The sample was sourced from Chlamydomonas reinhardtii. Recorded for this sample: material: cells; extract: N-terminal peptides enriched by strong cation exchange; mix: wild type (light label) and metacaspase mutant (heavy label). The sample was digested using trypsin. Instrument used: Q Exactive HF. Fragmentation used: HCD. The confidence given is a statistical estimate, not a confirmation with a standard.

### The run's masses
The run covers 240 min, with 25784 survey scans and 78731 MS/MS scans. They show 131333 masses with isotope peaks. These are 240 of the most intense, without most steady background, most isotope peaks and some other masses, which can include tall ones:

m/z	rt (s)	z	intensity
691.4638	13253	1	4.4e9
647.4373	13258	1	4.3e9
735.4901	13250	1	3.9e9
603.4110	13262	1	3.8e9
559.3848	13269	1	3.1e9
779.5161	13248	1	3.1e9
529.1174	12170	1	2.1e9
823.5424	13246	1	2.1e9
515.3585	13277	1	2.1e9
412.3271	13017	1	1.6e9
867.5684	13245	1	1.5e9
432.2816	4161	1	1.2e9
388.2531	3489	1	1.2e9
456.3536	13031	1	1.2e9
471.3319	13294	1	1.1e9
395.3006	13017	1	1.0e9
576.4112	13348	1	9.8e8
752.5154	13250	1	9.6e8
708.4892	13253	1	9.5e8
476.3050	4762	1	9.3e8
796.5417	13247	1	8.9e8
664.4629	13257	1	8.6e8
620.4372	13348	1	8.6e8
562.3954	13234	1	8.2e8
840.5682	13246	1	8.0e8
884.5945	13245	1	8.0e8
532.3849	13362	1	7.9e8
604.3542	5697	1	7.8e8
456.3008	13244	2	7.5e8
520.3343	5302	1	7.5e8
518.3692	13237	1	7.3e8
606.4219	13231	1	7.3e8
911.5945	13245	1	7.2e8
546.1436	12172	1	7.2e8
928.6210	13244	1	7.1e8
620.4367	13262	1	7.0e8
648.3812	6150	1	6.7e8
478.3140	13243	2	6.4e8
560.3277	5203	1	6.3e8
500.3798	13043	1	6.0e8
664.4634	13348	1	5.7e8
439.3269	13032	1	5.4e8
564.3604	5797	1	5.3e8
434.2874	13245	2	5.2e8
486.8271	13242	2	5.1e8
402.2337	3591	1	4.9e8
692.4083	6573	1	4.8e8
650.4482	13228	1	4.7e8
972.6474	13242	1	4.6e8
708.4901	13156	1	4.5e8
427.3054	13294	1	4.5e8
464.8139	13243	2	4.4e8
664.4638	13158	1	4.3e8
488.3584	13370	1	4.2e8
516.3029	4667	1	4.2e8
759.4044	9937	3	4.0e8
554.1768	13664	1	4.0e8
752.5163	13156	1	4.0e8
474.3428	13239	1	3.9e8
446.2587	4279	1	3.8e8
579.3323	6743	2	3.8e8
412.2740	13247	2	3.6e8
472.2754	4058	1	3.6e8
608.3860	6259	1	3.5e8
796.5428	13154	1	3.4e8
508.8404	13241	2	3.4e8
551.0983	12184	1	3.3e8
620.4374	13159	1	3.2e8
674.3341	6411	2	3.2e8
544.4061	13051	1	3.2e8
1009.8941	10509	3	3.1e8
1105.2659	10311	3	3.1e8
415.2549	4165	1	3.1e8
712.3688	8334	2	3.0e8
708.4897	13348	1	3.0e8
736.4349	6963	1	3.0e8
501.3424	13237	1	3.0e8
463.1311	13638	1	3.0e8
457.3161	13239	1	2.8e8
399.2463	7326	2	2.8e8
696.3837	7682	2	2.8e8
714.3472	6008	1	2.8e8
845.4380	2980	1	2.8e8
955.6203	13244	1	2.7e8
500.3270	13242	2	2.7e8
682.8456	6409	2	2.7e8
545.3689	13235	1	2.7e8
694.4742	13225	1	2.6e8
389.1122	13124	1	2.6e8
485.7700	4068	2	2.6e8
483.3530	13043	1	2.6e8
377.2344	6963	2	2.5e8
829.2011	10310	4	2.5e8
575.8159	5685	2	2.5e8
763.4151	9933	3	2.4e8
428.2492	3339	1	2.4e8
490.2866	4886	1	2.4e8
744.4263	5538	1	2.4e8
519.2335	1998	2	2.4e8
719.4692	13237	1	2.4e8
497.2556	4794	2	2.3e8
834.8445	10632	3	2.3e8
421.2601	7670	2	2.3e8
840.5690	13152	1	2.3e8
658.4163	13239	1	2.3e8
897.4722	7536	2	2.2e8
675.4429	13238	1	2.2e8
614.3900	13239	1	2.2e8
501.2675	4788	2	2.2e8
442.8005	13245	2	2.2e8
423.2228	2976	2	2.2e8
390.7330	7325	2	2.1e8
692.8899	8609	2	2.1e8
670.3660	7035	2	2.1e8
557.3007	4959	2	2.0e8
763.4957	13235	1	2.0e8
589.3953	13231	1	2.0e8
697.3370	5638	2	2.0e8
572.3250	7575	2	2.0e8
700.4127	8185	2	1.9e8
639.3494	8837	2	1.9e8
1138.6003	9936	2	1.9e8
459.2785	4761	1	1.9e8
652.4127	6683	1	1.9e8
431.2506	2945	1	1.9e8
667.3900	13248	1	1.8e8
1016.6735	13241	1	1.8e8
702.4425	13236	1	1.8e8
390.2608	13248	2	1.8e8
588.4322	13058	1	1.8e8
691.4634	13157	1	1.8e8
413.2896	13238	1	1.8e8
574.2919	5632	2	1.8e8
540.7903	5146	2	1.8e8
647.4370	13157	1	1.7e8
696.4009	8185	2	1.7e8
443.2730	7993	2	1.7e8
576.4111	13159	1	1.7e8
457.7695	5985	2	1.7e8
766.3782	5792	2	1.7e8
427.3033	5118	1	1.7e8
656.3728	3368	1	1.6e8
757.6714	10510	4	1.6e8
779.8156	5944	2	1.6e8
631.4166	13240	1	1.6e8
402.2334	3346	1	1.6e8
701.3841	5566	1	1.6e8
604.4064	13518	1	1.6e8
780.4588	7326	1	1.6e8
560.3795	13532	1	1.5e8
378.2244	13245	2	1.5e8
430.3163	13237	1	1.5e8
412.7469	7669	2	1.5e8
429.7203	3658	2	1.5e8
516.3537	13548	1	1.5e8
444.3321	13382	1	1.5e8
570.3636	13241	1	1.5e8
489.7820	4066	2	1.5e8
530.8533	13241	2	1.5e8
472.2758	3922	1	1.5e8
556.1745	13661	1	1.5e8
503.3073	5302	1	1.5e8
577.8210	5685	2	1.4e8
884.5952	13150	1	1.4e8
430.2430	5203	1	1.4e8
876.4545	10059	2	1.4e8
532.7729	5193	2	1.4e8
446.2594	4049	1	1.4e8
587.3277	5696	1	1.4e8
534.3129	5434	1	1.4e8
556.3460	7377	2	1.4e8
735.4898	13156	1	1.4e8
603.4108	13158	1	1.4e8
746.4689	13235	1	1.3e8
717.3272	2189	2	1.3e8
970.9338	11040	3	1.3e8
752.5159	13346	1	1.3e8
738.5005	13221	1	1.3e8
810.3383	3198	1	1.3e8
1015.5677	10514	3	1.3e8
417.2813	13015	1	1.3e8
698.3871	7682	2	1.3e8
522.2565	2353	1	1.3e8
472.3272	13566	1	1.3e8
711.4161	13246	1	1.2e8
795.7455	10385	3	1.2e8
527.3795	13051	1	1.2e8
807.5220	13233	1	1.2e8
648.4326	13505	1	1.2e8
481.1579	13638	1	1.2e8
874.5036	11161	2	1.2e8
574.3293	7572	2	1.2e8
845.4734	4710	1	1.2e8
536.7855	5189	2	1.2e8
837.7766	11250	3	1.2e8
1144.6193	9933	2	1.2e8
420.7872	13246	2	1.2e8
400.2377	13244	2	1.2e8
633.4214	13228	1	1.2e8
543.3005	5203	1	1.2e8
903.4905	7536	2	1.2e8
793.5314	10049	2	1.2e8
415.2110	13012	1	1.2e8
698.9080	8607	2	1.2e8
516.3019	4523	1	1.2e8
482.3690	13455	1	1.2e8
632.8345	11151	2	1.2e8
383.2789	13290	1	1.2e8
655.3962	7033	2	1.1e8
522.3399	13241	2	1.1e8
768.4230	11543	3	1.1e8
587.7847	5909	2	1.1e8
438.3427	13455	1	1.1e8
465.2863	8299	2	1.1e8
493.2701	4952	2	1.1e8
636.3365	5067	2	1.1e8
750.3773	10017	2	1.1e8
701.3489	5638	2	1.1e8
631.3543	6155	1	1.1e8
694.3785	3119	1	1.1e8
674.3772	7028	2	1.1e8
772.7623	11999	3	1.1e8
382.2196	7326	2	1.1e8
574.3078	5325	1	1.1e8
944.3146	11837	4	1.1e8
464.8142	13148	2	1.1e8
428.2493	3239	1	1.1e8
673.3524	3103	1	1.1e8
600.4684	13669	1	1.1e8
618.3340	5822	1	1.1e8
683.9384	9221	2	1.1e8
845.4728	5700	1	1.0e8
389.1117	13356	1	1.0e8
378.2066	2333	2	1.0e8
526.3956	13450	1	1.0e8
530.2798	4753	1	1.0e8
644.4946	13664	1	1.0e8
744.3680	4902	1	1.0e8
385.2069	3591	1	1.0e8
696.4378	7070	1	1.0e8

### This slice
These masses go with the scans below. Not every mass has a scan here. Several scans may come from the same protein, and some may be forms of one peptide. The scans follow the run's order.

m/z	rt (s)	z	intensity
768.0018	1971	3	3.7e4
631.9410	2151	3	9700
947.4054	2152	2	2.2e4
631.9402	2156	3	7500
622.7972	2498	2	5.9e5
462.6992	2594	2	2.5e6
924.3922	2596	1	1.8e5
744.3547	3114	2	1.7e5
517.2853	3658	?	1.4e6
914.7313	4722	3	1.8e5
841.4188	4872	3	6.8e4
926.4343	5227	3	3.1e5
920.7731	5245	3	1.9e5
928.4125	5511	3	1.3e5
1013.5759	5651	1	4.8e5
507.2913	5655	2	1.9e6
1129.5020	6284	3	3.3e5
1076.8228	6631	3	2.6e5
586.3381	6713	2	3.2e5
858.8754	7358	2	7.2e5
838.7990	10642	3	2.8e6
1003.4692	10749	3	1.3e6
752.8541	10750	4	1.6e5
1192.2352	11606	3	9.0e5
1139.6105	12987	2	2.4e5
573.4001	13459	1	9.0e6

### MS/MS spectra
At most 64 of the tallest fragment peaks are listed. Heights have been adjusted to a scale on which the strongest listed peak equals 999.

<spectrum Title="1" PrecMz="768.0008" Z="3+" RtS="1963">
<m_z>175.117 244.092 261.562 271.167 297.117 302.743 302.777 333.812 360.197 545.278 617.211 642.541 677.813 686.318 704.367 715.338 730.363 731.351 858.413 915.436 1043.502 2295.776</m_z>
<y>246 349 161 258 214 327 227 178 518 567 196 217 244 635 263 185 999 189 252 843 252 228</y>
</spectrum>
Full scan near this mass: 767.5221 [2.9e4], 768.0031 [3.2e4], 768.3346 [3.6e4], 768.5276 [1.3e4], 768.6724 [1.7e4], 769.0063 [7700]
What each peak is:
* 175.117 = y1
* 360.197 = y4
* 545.278 = y6
* 730.363 = y8
* 858.413 = y9
* 915.436 = y10
* 1043.502 = y11
* 686.318 = y15^2
* 244.092 = b2
* 617.211 = b5
* 677.813 = y15-NH3^2
Shortlist:
- DQDEEVASGPGSSQGQGQGQGGAR, probable, 90%
Protein: Peptidase C19 ubiquitin carboxyl-terminal hydrolase domain-containing protein (CHLRE_16g670850v5, A0A2K3CUI0)

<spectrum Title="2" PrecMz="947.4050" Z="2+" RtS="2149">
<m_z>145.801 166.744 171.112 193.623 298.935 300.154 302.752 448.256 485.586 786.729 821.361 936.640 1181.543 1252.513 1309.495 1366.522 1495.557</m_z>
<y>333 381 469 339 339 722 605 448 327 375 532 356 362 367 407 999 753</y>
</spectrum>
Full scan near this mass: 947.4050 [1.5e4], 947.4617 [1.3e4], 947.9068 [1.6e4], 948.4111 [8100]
What each peak is:
* 448.256 = y4
* 821.361 = y9
* 1252.513 = y14
* 1366.522 = y16
* 171.112 = b2
* 300.154 = b3
Shortlist:
- VAEVEGGSDGGDSGGGDSSVR, probable, 90%
Protein: Isopentenyl phosphate kinase (CHLRE_13g579800v5, A8HTR6)

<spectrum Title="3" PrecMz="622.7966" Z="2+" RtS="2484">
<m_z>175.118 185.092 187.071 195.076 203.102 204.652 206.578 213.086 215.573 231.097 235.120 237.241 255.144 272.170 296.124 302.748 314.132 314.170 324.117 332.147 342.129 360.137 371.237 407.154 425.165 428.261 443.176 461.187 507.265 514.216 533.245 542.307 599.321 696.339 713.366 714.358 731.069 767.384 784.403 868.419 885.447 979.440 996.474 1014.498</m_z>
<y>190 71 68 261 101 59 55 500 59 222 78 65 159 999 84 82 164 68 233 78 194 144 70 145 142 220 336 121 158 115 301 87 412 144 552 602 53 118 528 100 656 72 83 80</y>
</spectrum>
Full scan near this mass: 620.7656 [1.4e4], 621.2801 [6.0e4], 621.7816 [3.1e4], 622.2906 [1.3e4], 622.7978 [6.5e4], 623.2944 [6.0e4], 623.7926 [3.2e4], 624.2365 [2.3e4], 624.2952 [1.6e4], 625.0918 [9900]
What each peak is:
* 175.118 = y1
* 272.170 = y2
* 371.237 = y3
* 428.261 = y4
* 542.307 = y5
* 599.321 = y6
* 713.366 = y7
* 784.403 = y8
* 885.447 = y9
* 1014.498 = y10
* 231.097 = b2
* 360.137 = b3
* 461.187 = b4
* 255.144 = y2-NH3
* 696.339 = y7-NH3
* 767.384 = y8-NH3
* 868.419 = y9-NH3
* 996.474 = y10-H2O
* 213.086 = b2-H2O
* 342.129 = b3-H2O
* 443.176 = b4-H2O
* 514.216 = b5-H2O
* 203.102 = a2
* 332.147 = a3
Shortlist:
- (+42.01)-STETANGNGVPR, confident, 99%
Protein: Arginine deiminase (CHLRE_08g360350v5, A0A2K3DGF0)

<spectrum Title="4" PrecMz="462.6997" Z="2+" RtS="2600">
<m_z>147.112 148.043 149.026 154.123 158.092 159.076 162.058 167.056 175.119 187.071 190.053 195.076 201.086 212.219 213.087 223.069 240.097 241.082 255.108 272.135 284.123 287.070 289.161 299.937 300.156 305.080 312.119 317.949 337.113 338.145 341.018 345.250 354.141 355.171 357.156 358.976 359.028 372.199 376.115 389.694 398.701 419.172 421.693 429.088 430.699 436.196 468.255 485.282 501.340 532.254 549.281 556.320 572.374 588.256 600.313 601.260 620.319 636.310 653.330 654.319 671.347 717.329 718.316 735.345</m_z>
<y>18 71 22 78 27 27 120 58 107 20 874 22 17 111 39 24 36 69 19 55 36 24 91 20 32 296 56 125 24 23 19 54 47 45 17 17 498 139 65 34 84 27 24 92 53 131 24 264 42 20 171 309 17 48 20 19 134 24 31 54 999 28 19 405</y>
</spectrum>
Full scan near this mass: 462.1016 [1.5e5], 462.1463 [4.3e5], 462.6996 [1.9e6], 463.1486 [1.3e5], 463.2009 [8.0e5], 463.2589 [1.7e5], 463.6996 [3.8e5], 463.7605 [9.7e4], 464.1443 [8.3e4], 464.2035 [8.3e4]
What each peak is:
* 175.119 = y1
* 289.161 = y2
* 436.196 = y3
* 549.281 = y4
* 620.319 = y5
* 735.345 = y6
* 190.053 = b1
* 305.080 = b2
* 376.115 = b3
* 158.092 = y1-NH3
* 272.135 = y2-NH3
* 372.199 = y3-CH4SO
* 419.172 = y3-NH3
* 485.282 = y4-CH4SO
* 532.254 = y4-NH3
* 556.320 = y5-CH4SO
* 671.347 = y6-CH4SO
* 717.329 = y6-H2O
* 718.316 = y6-NH3
* 241.082 = b2-CH4SO
* 287.070 = b2-H2O
* 312.119 = b3-CH4SO
* 162.058 = a1
* 430.699 = parent-CH4SO^2
* 300.156 = internal-DAL
Shortlist:
- (+42.01)-M(+15.99)DALM(+15.99)NR, confident, 99%
Protein: Defective in cullin neddylation protein (CHLRE_12g487400v5, A0A2K3D2D4)

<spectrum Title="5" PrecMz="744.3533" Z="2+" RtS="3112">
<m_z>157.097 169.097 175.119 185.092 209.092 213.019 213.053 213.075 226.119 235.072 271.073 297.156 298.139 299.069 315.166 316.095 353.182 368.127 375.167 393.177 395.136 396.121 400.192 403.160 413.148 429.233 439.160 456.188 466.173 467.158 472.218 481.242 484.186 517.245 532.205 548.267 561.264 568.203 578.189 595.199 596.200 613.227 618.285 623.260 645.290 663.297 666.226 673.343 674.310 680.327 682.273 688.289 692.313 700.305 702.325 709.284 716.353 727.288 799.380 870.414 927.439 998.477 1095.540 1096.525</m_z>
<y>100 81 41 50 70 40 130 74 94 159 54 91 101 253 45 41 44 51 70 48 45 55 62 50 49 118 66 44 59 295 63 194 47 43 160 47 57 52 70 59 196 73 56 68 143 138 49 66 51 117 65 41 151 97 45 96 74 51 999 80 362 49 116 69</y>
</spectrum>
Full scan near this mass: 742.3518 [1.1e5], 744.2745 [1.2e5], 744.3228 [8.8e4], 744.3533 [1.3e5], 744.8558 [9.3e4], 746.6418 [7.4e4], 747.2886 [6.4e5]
What each peak is:
* 175.119 = y1
* 517.245 = y7
* 702.325 = y10
* 799.380 = y11
* 400.192 = y11^2
* 870.414 = y12
* 927.439 = y13
* 998.477 = y14
* 1095.540 = y15
* 548.267 = y15^2
* 209.092 = b2
* 393.177 = b4
* 561.264 = b6
* 618.285 = b7
* 680.327 = y18-NH3^2
* 375.167 = b4-H2O
* 472.218 = b5-H2O
* 226.119 = internal-PAG
* 297.156 = internal-PAGA
* 353.182 = internal-PSPA
* 481.242 = internal-PSPAGA
Shortlist:
- (-17.03)-QPPSPAGAPGGAGGGGGGR, confident, 99%
Protein: Uncharacterized protein (CHLRE_05g239300v5, A0A2K3DT32)

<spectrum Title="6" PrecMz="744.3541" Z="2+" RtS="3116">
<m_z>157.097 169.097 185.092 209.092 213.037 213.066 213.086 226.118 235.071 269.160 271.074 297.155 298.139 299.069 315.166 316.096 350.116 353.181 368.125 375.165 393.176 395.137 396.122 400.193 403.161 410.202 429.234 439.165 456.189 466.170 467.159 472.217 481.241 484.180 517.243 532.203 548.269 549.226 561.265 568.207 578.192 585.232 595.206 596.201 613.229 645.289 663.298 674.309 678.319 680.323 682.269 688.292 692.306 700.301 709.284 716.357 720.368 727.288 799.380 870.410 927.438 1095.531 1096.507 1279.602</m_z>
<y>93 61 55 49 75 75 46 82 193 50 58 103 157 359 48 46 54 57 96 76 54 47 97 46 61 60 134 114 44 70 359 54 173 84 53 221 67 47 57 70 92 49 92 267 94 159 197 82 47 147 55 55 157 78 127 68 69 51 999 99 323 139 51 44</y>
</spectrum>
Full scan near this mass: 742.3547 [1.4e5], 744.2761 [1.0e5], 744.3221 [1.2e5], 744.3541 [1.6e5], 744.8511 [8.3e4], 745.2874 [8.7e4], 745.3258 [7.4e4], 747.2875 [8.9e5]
Same precursor as scan 5 and at about the same time. Recurring here: that scan's b6, y7, y11, y11^2, y12, y13, y15 and y15^2.
What each peak is:
* 517.243 = y7
* 799.380 = y11
* 400.193 = y11^2
* 870.410 = y12
* 927.438 = y13
* 1095.531 = y15
* 548.269 = y15^2
* 1279.602 = y17
* 209.092 = b2
* 393.176 = b4
* 561.265 = b6
* 680.323 = y18-NH3^2
* 375.165 = b4-H2O
* 472.217 = b5-H2O
* 226.118 = internal-PAG
* 297.155 = internal-PAGA
* 353.181 = internal-PSPA
* 410.202 = internal-PSPAG
* 481.241 = internal-PSPAGA
Shortlist:
- (-17.03)-QPPSPAGAPGGAGGGGGGR, probable, 90%
Protein: Uncharacterized protein (CHLRE_05g239300v5, A0A2K3DT32)

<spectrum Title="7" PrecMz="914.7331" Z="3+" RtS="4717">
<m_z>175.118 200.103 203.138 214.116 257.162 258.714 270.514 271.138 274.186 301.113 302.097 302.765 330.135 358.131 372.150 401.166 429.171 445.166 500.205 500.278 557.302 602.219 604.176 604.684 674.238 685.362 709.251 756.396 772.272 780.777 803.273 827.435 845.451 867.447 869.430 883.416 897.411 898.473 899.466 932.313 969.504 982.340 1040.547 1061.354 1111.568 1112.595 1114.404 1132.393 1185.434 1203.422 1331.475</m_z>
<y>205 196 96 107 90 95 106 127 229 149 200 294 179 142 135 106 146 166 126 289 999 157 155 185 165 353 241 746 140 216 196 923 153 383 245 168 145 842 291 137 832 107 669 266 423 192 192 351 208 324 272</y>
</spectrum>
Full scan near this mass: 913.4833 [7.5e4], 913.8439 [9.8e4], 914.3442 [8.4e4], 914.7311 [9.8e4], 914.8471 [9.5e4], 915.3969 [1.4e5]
What each peak is:
* 175.118 = y1
* 274.186 = y2
* 500.278 = y4
* 557.302 = y5
* 685.362 = y6
* 756.396 = y7
* 827.435 = y8
* 898.473 = y9
* 969.504 = y10
* 1040.547 = y11
* 1111.568 = y12
* 330.135 = b5
* 445.166 = b6
* 674.238 = b9
* 803.273 = b10
* 932.313 = b11
* 1061.354 = b12
* 1132.393 = b13
* 1203.422 = b14
* 1331.475 = b15
* 257.162 = y2-NH3
* 897.411 = y20-NH3^2
* 1114.404 = b13-H2O
* 1185.434 = b14-H2O
* 200.103 = internal-AQ
* 214.116 = internal-AAA
* 271.138 = internal-AAQ
* 301.113 = internal-QGD
* 302.097 = internal-GDE
* 358.131 = internal-QGDG
* 372.150 = internal-AQGD
* 401.166 = internal-EEAA
Shortlist:
- SGGGADGGDEEEAAQGDGAAAAAAAQGPEVR, confident, 99%
Protein: RNA helicase (CHLRE_12g520150v5, A0A2K3D408)

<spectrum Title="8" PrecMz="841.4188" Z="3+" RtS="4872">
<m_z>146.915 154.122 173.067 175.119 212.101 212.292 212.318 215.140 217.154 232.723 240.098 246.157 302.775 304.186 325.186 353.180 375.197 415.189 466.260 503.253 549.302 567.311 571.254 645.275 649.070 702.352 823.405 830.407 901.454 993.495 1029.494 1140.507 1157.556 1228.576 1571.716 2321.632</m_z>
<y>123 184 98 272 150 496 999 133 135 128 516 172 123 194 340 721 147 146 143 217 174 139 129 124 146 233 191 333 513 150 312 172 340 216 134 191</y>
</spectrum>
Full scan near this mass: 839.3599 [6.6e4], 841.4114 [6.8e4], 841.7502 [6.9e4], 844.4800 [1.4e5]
What each peak is:
* 175.119 = y1
* 246.157 = y2
* 375.197 = y3
* 503.253 = y4
* 702.352 = y6
* 830.407 = y7
* 901.454 = y8
* 1029.494 = y9
* 1157.556 = y10
* 240.098 = b2
* 353.180 = b3
* 466.260 = b4
* 567.311 = b5
* 549.302 = b5-H2O
* 212.101 = a2
* 325.186 = a3
* 215.140 = internal-LT
* 415.189 = internal-SQQA
Shortlist:
- (-17.03)-QQLLTQQQSQQAQQAQQAQEAR, confident, 99%
Protein: Protein kinase domain-containing protein (CHLRE_01g036900v5, A0A2K3E743)

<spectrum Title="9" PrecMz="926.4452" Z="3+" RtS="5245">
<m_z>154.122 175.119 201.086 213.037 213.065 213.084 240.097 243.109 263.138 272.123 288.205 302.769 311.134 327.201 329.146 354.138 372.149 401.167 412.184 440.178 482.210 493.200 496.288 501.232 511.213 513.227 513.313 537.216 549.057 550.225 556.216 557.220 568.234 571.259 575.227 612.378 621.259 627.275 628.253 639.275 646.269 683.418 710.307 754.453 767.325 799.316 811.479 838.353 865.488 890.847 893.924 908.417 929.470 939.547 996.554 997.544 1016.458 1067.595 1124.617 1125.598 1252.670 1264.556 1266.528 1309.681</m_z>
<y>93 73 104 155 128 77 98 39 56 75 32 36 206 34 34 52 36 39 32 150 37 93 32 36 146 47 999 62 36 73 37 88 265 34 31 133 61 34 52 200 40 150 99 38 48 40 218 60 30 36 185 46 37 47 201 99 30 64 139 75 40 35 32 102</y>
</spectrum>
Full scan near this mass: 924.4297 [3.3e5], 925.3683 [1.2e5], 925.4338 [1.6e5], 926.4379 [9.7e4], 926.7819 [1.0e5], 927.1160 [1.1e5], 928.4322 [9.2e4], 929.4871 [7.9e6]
What each peak is:
* 175.119 = y1
* 288.205 = y2
* 513.313 = y4
* 612.378 = y5
* 683.418 = y6
* 754.453 = y7
* 811.479 = y8
* 939.547 = y9
* 996.554 = y10
* 1067.595 = y11
* 1124.617 = y12
* 1252.670 = y13
* 1309.681 = y14
* 496.288 = y4-NH3
* 240.097 = b2-NH3
* 311.134 = b3-NH3
* 440.178 = b4-NH3
* 511.213 = b5-NH3
* 568.234 = b6-NH3
* 639.275 = b7-NH3
* 710.307 = b8-NH3
* 767.325 = b9-NH3
* 1266.528 = b16-NH3
* 201.086 = internal-AE
* 243.109 = internal-GQG
* 272.123 = internal-AEA
* 329.146 = internal-QAE
* 372.149 = internal-GEGQ
Shortlist:
- QQAEAGAAGAGAGGGEGQGQGAGQGAAVPQLR, probable, 90%
Protein: Methyltransferase type 11 domain-containing protein (CHLRE_03g156400v5, A0A2K3DW21)

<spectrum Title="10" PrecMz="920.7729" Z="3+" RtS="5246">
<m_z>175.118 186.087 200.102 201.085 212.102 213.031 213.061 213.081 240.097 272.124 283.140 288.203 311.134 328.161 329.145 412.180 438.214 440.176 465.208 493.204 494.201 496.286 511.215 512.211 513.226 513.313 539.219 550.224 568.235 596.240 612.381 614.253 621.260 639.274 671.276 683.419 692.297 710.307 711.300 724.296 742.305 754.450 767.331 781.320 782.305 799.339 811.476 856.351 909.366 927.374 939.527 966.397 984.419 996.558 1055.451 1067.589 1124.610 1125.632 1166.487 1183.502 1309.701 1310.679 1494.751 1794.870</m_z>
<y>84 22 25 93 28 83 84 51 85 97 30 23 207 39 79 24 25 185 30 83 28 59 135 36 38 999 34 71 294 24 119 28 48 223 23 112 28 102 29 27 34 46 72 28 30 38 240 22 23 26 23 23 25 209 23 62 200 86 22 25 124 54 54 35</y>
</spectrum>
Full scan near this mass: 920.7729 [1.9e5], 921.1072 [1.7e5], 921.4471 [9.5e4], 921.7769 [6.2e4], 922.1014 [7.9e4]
Compared with scan 9, this peptide measures about 17.02 Da lighter. Shared peaks include scan 9's y6, y7, y8, y9, y10, y11, y12 and y14.
What each peak is:
* 175.118 = y1
* 288.203 = y2
* 513.313 = y4
* 612.381 = y5
* 683.419 = y6
* 754.450 = y7
* 811.476 = y8
* 939.527 = y9
* 996.558 = y10
* 1067.589 = y11
* 1124.610 = y12
* 1309.701 = y14
* 1494.751 = y16
* 1794.870 = y20
* 240.097 = b2
* 311.134 = b3
* 440.176 = b4
* 511.215 = b5
* 568.235 = b6
* 639.274 = b7
* 710.307 = b8
* 767.331 = b9
* 496.286 = y4-NH3
* 493.204 = b5-H2O
* 550.224 = b6-H2O
* 621.260 = b7-H2O
* 692.297 = b8-H2O
* 212.102 = a2
* 283.140 = a3
* 412.180 = a4
* 186.087 = internal-GQ
* 200.102 = internal-QA
* 201.085 = internal-AE
* 272.124 = internal-AEA
* 328.161 = internal-QGAA
* 329.145 = internal-QAE
Shortlist:
- (-17.03)-QQAEAGAAGAGAGGGEGQGQGAGQGAAVPQLR, confident, 99%
Protein: Methyltransferase type 11 domain-containing protein (CHLRE_03g156400v5, A0A2K3DW21)

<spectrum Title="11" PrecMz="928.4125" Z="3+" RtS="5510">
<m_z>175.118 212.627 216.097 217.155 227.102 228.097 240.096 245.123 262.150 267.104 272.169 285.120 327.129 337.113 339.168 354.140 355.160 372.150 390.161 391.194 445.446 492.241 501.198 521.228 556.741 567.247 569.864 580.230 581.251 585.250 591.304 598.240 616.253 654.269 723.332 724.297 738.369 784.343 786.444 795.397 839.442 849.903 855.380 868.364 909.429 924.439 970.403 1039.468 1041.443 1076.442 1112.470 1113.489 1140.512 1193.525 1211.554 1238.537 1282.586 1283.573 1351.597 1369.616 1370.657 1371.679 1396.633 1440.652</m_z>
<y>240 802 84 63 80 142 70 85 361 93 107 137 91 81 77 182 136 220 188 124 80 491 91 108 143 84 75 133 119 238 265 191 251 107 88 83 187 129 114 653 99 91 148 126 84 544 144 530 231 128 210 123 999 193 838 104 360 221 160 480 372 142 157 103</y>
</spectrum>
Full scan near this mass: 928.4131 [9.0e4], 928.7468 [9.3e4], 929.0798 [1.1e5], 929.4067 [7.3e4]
What each peak is:
* 175.118 = y1
* 262.150 = y2
* 391.194 = y3
* 492.241 = y4
* 591.304 = y5
* 738.369 = y6
* 795.397 = y7
* 924.439 = y8
* 1039.468 = y9
* 1140.512 = y10
* 1211.554 = y11
* 1282.586 = y12
* 1369.616 = y13
* 1440.652 = y14
* 216.097 = b3
* 390.161 = b5
* 616.253 = b7
* 784.343 = b9
* 855.380 = b10
* 970.403 = b11
* 1041.443 = b12
* 245.123 = y2-NH3
* 1351.597 = y13-H2O
* 285.120 = b4-H2O
* 372.150 = b5-H2O
* 598.240 = b7-H2O
* 227.102 = internal-PE
* 355.160 = internal-PAAD
* 581.251 = internal-PEPAAD
Shortlist:
- AGSSSPEPAADAAGSSASAATDEGFVTESR, confident, 99%
Protein: Peptidase C19 ubiquitin carboxyl-terminal hydrolase domain-containing protein (CHLRE_16g670850v5, A0A2K3CUI0)

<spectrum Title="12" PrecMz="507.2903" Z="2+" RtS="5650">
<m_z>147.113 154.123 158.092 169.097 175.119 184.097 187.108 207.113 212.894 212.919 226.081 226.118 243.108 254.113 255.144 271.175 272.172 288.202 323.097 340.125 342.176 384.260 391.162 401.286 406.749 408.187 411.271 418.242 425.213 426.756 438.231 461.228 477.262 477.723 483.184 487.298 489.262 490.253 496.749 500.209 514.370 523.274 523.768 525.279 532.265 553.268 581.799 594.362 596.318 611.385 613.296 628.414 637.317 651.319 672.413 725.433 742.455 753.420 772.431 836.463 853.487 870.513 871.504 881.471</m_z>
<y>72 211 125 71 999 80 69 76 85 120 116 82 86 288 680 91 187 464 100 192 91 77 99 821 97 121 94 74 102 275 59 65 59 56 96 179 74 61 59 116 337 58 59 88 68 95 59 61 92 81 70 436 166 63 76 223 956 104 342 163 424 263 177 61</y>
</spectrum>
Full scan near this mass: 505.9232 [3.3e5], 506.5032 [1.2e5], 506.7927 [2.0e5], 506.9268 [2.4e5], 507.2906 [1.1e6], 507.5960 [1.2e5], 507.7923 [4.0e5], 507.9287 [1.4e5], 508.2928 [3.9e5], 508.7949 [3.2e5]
What each peak is:
* 175.119 = y1
* 288.202 = y2
* 401.286 = y3
* 514.370 = y4
* 628.414 = y5
* 742.455 = y6
* 870.513 = y7
* 500.209 = b4
* 613.296 = b5
* 158.092 = y1-NH3
* 271.175 = y2-NH3
* 384.260 = y3-NH3
* 611.385 = y5-NH3
* 725.433 = y6-NH3
* 853.487 = y7-NH3
* 254.113 = b2-H2O
* 483.184 = b4-NH3
* 243.108 = internal-QN
* 342.176 = internal-NNI
Shortlist:
- (+42.01)-TQNNILIR, confident, 99%
Protein: Photosystem I assembly protein Ycf4 (ycf4, O20030)

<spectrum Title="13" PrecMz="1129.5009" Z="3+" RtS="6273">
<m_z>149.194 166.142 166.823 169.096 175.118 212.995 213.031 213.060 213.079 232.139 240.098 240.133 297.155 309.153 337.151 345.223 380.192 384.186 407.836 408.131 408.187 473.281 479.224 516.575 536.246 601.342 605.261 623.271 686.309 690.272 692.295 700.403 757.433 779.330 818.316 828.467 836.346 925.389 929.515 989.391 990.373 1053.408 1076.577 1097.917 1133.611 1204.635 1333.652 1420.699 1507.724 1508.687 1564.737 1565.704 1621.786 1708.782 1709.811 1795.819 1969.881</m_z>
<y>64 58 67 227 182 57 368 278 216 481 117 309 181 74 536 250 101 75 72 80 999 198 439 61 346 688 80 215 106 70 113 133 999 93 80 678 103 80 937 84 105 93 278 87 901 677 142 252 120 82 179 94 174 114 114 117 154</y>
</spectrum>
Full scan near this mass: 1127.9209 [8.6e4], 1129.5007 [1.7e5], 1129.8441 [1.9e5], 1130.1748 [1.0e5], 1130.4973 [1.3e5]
What each peak is:
* 175.118 = y1
* 232.139 = y2
* 345.223 = y3
* 473.281 = y4
* 601.342 = y5
* 700.403 = y6
* 757.433 = y7
* 828.467 = y8
* 929.515 = y9
* 1076.577 = y10
* 1133.611 = y11
* 1204.635 = y12
* 1420.699 = y14
* 1507.724 = y15
* 1621.786 = y17
* 240.098 = b2
* 337.151 = b3
* 408.187 = b4
* 479.224 = b5
* 536.246 = b6
* 623.271 = b7
* 925.389 = b11
* 1565.704 = y36-NH3^2
* 605.261 = b7-H2O
* 692.295 = b8-H2O
* 779.330 = b9-H2O
* 836.346 = b10-H2O
* 309.153 = a3
* 380.192 = a4
* 169.096 = internal-PA
* 240.133 = internal-PAA
* 297.155 = internal-QPA
* 384.186 = internal-PAAGS
Shortlist:
- (-17.03)-QQPAAGSSSGASSSSGSSSSSGGSSEAGFTAGVQQLGR, confident, 99%
Protein: Uncharacterized protein (CHLRE_02g099800v5, A0A2K3E286)

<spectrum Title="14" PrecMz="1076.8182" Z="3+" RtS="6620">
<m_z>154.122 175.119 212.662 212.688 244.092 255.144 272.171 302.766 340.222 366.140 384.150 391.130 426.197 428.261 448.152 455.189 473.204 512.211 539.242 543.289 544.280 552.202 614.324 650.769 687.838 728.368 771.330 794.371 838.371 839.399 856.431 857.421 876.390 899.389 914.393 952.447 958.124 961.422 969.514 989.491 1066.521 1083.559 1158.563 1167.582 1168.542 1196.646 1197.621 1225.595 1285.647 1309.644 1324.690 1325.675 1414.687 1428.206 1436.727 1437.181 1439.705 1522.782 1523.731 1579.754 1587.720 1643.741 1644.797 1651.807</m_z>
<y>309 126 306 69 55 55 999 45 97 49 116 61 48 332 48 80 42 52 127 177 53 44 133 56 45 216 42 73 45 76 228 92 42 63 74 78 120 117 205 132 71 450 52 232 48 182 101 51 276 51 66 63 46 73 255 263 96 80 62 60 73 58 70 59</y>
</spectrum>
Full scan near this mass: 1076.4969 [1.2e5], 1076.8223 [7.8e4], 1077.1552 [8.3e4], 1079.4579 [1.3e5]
What each peak is:
* 175.119 = y1
* 272.171 = y2
* 428.261 = y4
* 543.289 = y5
* 614.324 = y6
* 728.368 = y7
* 856.431 = y8
* 969.514 = y9
* 1083.559 = y10
* 1196.646 = y11
* 1324.690 = y12
* 1439.705 = y13
* 244.092 = b2
* 473.204 = b5
* 914.393 = b10
* 255.144 = y2-NH3
* 839.399 = y8-NH3
* 1066.521 = y10-NH3
* 384.150 = b4-H2O
* 455.189 = b5-H2O
* 512.211 = b6-H2O
* 391.130 = internal-M(+15.99)DQ
* 448.152 = internal-GM(+15.99)DQ
Shortlist:
- ENSAAGGPTEN(+0.98)GVDAAAAGM(+15.99)DQLNLQNADGVPR isolated at M+1, probable, 85%
- another sequence or form, unlikely, 15%
Protein: Uncharacterized protein (CHLRE_12g522450v5, A8J5T5)

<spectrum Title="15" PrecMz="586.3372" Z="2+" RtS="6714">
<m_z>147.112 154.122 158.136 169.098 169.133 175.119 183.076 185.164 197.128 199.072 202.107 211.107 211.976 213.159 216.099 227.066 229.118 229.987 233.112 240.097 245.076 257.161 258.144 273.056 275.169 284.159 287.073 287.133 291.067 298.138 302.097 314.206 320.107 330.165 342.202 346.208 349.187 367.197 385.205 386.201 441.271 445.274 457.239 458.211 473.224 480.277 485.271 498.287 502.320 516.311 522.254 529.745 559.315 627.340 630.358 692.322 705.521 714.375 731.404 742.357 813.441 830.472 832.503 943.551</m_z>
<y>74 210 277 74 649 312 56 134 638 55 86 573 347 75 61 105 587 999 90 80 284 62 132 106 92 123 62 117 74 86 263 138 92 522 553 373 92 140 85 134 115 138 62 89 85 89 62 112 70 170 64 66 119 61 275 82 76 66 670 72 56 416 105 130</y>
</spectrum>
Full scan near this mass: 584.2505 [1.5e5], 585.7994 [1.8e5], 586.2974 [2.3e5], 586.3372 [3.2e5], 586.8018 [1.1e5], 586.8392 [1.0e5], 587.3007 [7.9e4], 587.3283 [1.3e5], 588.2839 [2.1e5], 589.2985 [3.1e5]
What each peak is:
* 147.112 = y1
* 275.169 = y2
* 346.208 = y3
* 445.274 = y4
* 516.311 = y5
* 731.404 = y7
* 830.472 = y8
* 943.551 = y9
* 229.118 = b2
* 342.202 = b3
* 441.271 = b4
* 257.161 = y2-H2O
* 258.144 = y2-NH3
* 627.340 = y6-NH3
* 714.375 = y7-NH3
* 813.441 = y8-NH3
* 211.107 = b2-H2O
* 314.206 = a3
* 287.133 = internal-SQA
* 386.201 = internal-VSQA
Shortlist:
- (+42.01)-SVLVSQAVAQK, confident, 99%
Protein: Aminotransferase class I/classII large domain-containing protein (CHLRE_01g051800v5, A8HNI5)

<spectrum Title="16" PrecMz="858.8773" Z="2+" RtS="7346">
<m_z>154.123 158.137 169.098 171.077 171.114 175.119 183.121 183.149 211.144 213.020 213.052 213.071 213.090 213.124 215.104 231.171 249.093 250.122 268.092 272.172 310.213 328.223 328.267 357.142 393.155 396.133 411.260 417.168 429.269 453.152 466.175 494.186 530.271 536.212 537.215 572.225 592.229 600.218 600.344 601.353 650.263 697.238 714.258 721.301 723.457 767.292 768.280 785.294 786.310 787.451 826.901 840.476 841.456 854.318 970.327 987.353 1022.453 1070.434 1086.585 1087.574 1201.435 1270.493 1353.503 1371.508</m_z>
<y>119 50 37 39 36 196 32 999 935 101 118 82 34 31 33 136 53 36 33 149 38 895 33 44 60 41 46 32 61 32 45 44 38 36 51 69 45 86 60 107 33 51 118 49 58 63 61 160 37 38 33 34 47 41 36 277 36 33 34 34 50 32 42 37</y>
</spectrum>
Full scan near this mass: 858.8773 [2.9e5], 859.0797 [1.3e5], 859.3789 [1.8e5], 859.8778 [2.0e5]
What each peak is:
* 231.171 = y2
* 328.223 = y3
* 429.269 = y4
* 249.093 = b2
* 396.133 = b3
* 453.152 = b4
* 600.218 = b5
* 714.258 = b6
* 785.294 = b7
* 987.353 = b9
* 1201.435 = b11
* 310.213 = y3-H2O
* 411.260 = y4-H2O
* 650.263 = b6-CH4SO
* 697.238 = b6-NH3
* 721.301 = b7-CH4SO
* 767.292 = b7-H2O
* 768.280 = b7-NH3
* 854.318 = b8-H2O
* 970.327 = b9-NH3
* 1270.493 = b12-H2O
* 1371.508 = b13-H2O
* 466.175 = internal-M(+15.99)GFN
Shortlist:
- TM(+15.99)M(+15.99)GFNASDVDSTPIV, confident, 99%
Protein: Chloroplast ATP-binding protein (Sabc, Q6QJE1)

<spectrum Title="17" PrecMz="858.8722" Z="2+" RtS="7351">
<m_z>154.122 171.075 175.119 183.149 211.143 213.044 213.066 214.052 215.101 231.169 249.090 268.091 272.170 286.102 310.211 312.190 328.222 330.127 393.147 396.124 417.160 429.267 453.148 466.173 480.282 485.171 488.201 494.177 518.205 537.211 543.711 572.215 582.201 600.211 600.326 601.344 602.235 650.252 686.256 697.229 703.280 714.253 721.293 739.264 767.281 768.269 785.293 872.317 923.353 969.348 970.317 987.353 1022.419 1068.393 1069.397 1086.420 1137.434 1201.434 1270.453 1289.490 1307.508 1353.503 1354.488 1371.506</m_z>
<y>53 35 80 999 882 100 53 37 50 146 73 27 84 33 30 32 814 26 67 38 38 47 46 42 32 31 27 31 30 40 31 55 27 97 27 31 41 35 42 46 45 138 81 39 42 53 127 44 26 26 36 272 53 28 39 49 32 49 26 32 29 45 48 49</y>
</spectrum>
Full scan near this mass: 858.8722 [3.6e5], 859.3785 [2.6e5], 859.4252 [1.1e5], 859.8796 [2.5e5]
Same precursor as scan 16 and at about the same time. Shared peaks include scan 16's b5, b6, b7, b9, b11, y2, y3 and y4.
What each peak is:
* 231.169 = y2
* 328.222 = y3
* 429.267 = y4
* 249.090 = b2
* 396.124 = b3
* 453.148 = b4
* 600.211 = b5
* 714.253 = b6
* 785.293 = b7
* 872.317 = b8
* 987.353 = b9
* 1086.420 = b10
* 1201.434 = b11
* 310.211 = y3-H2O
* 582.201 = b5-H2O
* 697.229 = b6-NH3
* 721.293 = b7-CH4SO
* 767.281 = b7-H2O
* 768.269 = b7-NH3
* 923.353 = b9-CH4SO
* 969.348 = b9-H2O
* 970.317 = b9-NH3
* 1022.419 = b10-CH4SO
* 1068.393 = b10-H2O
* 1069.397 = b10-NH3
* 1270.453 = b12-H2O
* 1371.506 = b13-H2O
* 572.215 = a5
* 686.256 = a6
* 312.190 = internal-TPI
* 330.127 = internal-DVD
* 417.160 = internal-SDVD
* 466.173 = internal-M(+15.99)GFN
Shortlist:
- TM(+15.99)M(+15.99)GFNASDVDSTPIV, confident, 99%
Protein: Chloroplast ATP-binding protein (Sabc, Q6QJE1)

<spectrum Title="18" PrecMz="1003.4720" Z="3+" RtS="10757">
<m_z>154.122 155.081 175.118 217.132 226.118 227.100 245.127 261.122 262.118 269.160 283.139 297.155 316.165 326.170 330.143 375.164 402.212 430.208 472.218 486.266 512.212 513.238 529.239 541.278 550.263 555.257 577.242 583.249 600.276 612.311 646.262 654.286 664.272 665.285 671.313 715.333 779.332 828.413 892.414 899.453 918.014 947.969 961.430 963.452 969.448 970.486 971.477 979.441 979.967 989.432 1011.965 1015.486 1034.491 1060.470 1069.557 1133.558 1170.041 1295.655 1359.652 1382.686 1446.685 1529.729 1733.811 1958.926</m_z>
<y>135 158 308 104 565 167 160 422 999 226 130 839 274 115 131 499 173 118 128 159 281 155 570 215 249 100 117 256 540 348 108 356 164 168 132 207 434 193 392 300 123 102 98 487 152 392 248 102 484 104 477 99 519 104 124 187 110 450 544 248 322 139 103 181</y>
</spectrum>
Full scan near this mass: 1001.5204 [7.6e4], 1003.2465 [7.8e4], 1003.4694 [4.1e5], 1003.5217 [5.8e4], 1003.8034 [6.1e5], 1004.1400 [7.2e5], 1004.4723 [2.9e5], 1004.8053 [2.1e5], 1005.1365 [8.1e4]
What each peak is:
* 175.118 = y1
* 550.263 = y4
* 665.285 = y5
* 779.332 = y6
* 892.414 = y7
* 963.452 = y8
* 1034.491 = y9
* 1133.558 = y10
* 1359.652 = y12
* 1446.685 = y13
* 1011.965 = y19^2
* 261.122 = b2
* 375.164 = b3
* 472.218 = b4
* 529.239 = b5
* 600.276 = b6
* 671.313 = b7
* 486.266 = y4-CH4SO
* 828.413 = y7-CH4SO
* 899.453 = y8-CH4SO
* 970.486 = y9-CH4SO
* 1069.557 = y10-CH4SO
* 1295.655 = y12-CH4SO
* 1382.686 = y13-CH4SO
* 715.333 = y13-NH3^2
* 1529.729 = y14-CH4SO
* 1733.811 = y16-CH4SO
* 1958.926 = y19-CH4SO
* 979.967 = y19-CH4SO^2
* 512.212 = b5-NH3
* 583.249 = b6-NH3
* 654.286 = b7-NH3
* 969.448 = b10-NH3
* 155.081 = internal-PG
* 217.132 = internal-PF-CO
* 226.118 = internal-PGA
* 227.100 = internal-PE
* 245.127 = internal-PF
* 262.118 = internal-FN
* 283.139 = internal-PGAG
* 297.155 = internal-PGAA
* 316.165 = internal-APF
* 326.170 = internal-PEV
* 430.208 = internal-PGAGF
* 541.278 = internal-PGAAPF
* 577.242 = internal-PGAGFM(+15.99)
Shortlist:
- (+42.01)-AFNPGAAPFAPGAGFM(+15.99)SPEVAAINDLM(+15.99)DR, confident, 98%
Protein: Elongation factor EF-3 (CHLRE_14g615950v5, A0A2K3CXL2)

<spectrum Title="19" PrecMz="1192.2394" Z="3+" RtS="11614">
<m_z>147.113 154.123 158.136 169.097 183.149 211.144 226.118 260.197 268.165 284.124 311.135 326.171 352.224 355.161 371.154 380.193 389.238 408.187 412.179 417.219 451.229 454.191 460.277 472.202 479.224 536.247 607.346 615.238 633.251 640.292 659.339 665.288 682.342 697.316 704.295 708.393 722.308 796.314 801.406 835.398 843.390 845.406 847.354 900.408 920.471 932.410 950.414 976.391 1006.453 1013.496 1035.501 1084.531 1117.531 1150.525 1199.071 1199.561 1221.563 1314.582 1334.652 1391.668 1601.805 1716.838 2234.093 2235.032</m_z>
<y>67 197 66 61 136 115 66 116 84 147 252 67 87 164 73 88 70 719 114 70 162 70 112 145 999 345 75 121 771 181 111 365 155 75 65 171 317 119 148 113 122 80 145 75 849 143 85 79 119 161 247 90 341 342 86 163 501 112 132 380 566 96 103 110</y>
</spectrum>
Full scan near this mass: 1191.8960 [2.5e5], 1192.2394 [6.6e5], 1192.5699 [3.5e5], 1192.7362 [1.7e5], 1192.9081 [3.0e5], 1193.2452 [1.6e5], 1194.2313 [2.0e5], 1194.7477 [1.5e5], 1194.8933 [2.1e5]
What each peak is:
* 147.113 = y1
* 260.197 = y2
* 389.238 = y3
* 460.277 = y4
* 607.346 = y5
* 708.393 = y6
* 920.471 = y8
* 1035.501 = y9
* 1150.525 = y10
* 1221.563 = y11
* 1334.652 = y12
* 1391.668 = y13
* 1601.805 = y15
* 801.406 = y15^2
* 1716.838 = y16
* 1117.531 = y21^2
* 1199.071 = y22^2
* 311.135 = b4-NH3
* 408.187 = b5-NH3
* 479.224 = b6-NH3
* 536.247 = b7-NH3
* 665.288 = b8-NH3
* 722.308 = b9-NH3
* 835.398 = b10-NH3
* 950.414 = b11-NH3
* 169.097 = internal-PA
* 183.149 = internal-PL-CO
* 211.144 = internal-PL
* 226.118 = internal-GPA
* 268.165 = internal-PLG
* 284.124 = internal-PGE
* 326.171 = internal-LDP
* 355.161 = internal-PAGE
* 371.154 = internal-PGES
* 633.251 = internal-PGESFD
Shortlist:
- VNGGPAGEGLDPLYPGESFDPLGLADDPDTFAELK isolated at M+1, probable, 90%

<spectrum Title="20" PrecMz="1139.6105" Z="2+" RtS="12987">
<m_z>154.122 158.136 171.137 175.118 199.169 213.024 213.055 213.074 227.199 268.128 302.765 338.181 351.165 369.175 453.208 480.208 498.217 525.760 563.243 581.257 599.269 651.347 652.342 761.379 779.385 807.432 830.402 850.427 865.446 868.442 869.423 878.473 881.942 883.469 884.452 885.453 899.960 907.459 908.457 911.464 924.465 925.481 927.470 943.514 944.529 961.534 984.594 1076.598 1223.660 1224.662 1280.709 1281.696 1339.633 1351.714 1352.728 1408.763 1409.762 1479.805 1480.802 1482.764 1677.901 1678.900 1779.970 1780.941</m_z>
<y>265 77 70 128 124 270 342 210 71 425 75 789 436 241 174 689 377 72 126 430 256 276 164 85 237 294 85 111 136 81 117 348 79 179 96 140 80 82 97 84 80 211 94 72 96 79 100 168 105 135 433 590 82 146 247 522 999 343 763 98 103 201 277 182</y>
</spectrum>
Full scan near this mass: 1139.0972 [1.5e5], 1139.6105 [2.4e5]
What each peak is: no assignments
Shortlist: no reliable match

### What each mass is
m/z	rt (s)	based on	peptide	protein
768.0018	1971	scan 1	DQDEEVASGPGSSQGQGQGQGGAR	Peptidase C19 ubiquitin carboxyl-terminal hydrolase domain-containing protein (A0A2K3CUI0)
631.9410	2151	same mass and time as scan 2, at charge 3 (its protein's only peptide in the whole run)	VAEVEGGSDGGDSGGGDSSVR	Isopentenyl phosphate kinase (A8HTR6) (rests on one peptide)
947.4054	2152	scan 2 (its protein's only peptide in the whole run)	VAEVEGGSDGGDSGGGDSSVR	Isopentenyl phosphate kinase (A8HTR6) (rests on one peptide)
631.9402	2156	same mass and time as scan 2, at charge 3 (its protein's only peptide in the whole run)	VAEVEGGSDGGDSGGGDSSVR	Isopentenyl phosphate kinase (A8HTR6) (rests on one peptide)
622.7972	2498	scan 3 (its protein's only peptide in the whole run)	(+42.01)-STETANGNGVPR	Arginine deiminase (A0A2K3DGF0) (rests on one peptide)
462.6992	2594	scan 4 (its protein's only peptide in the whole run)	(+42.01)-M(+15.99)DALM(+15.99)NR	Defective in cullin neddylation protein (A0A2K3D2D4) (rests on one peptide)
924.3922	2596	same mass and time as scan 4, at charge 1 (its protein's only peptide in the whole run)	(+42.01)-M(+15.99)DALM(+15.99)NR	Defective in cullin neddylation protein (A0A2K3D2D4) (rests on one peptide)
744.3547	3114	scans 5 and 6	(-17.03)-QPPSPAGAPGGAGGGGGGR	Uncharacterized protein (A0A2K3DT32)
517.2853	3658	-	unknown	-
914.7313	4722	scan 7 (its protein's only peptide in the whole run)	SGGGADGGDEEEAAQGDGAAAAAAAQGPEVR	RNA helicase (A0A2K3D408) (rests on one peptide)
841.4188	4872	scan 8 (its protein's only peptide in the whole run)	(-17.03)-QQLLTQQQSQQAQQAQQAQEAR	Protein kinase domain-containing protein (A0A2K3E743) (rests on one peptide)
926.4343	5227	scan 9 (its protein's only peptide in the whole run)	QQAEAGAAGAGAGGGEGQGQGAGQGAAVPQLR	Methyltransferase type 11 domain-containing protein (A0A2K3DW21) (rests on one peptide)
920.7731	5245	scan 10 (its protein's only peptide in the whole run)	(-17.03)-QQAEAGAAGAGAGGGEGQGQGAGQGAAVPQLR	Methyltransferase type 11 domain-containing protein (A0A2K3DW21) (rests on one peptide)
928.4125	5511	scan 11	AGSSSPEPAADAAGSSASAATDEGFVTESR	Peptidase C19 ubiquitin carboxyl-terminal hydrolase domain-containing protein (A0A2K3CUI0)
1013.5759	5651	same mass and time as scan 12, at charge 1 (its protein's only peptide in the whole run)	(+42.01)-TQNNILIR	ycf4 (rests on one peptide)
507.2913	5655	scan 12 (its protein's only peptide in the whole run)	(+42.01)-TQNNILIR	ycf4 (rests on one peptide)
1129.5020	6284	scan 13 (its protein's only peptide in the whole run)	(-17.03)-QQPAAGSSSGASSSSGSSSSSGGSSEAGFTAGVQQLGR	Uncharacterized protein (A0A2K3E286) (rests on one peptide)
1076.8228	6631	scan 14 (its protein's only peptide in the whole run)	ENSAAGGPTEN(+0.98)GVDAAAAGM(+15.99)DQLNLQNADGVPR isolated at M+1	Uncharacterized protein (A8J5T5) (rests on one peptide)
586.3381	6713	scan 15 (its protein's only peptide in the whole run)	(+42.01)-SVLVSQAVAQK	Aminotransferase class I/classII large domain-containing protein (A8HNI5) (rests on one peptide)
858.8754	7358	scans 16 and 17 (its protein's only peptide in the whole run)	TM(+15.99)M(+15.99)GFNASDVDSTPIV	Sabc (rests on one peptide)
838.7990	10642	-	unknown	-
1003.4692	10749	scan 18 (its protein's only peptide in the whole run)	(+42.01)-AFNPGAAPFAPGAGFM(+15.99)SPEVAAINDLM(+15.99)DR	Elongation factor EF-3 (A0A2K3CXL2) (rests on one peptide)
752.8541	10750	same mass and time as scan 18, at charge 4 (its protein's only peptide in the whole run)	(+42.01)-AFNPGAAPFAPGAGFM(+15.99)SPEVAAINDLM(+15.99)DR	Elongation factor EF-3 (A0A2K3CXL2) (rests on one peptide)
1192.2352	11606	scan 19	VNGGPAGEGLDPLYPGESFDPLGLADDPDTFAELK isolated at M+1	-
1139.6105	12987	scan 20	unknown	-
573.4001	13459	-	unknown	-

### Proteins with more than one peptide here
- Scans 1 and 11: 2 peptides of Peptidase C19 ubiquitin carboxyl-terminal hydrolase domain-containing protein (CHLRE_16g670850v5, A0A2K3CUI0). These scans cover residues 929-958 and 968-991 of its 2780 residues.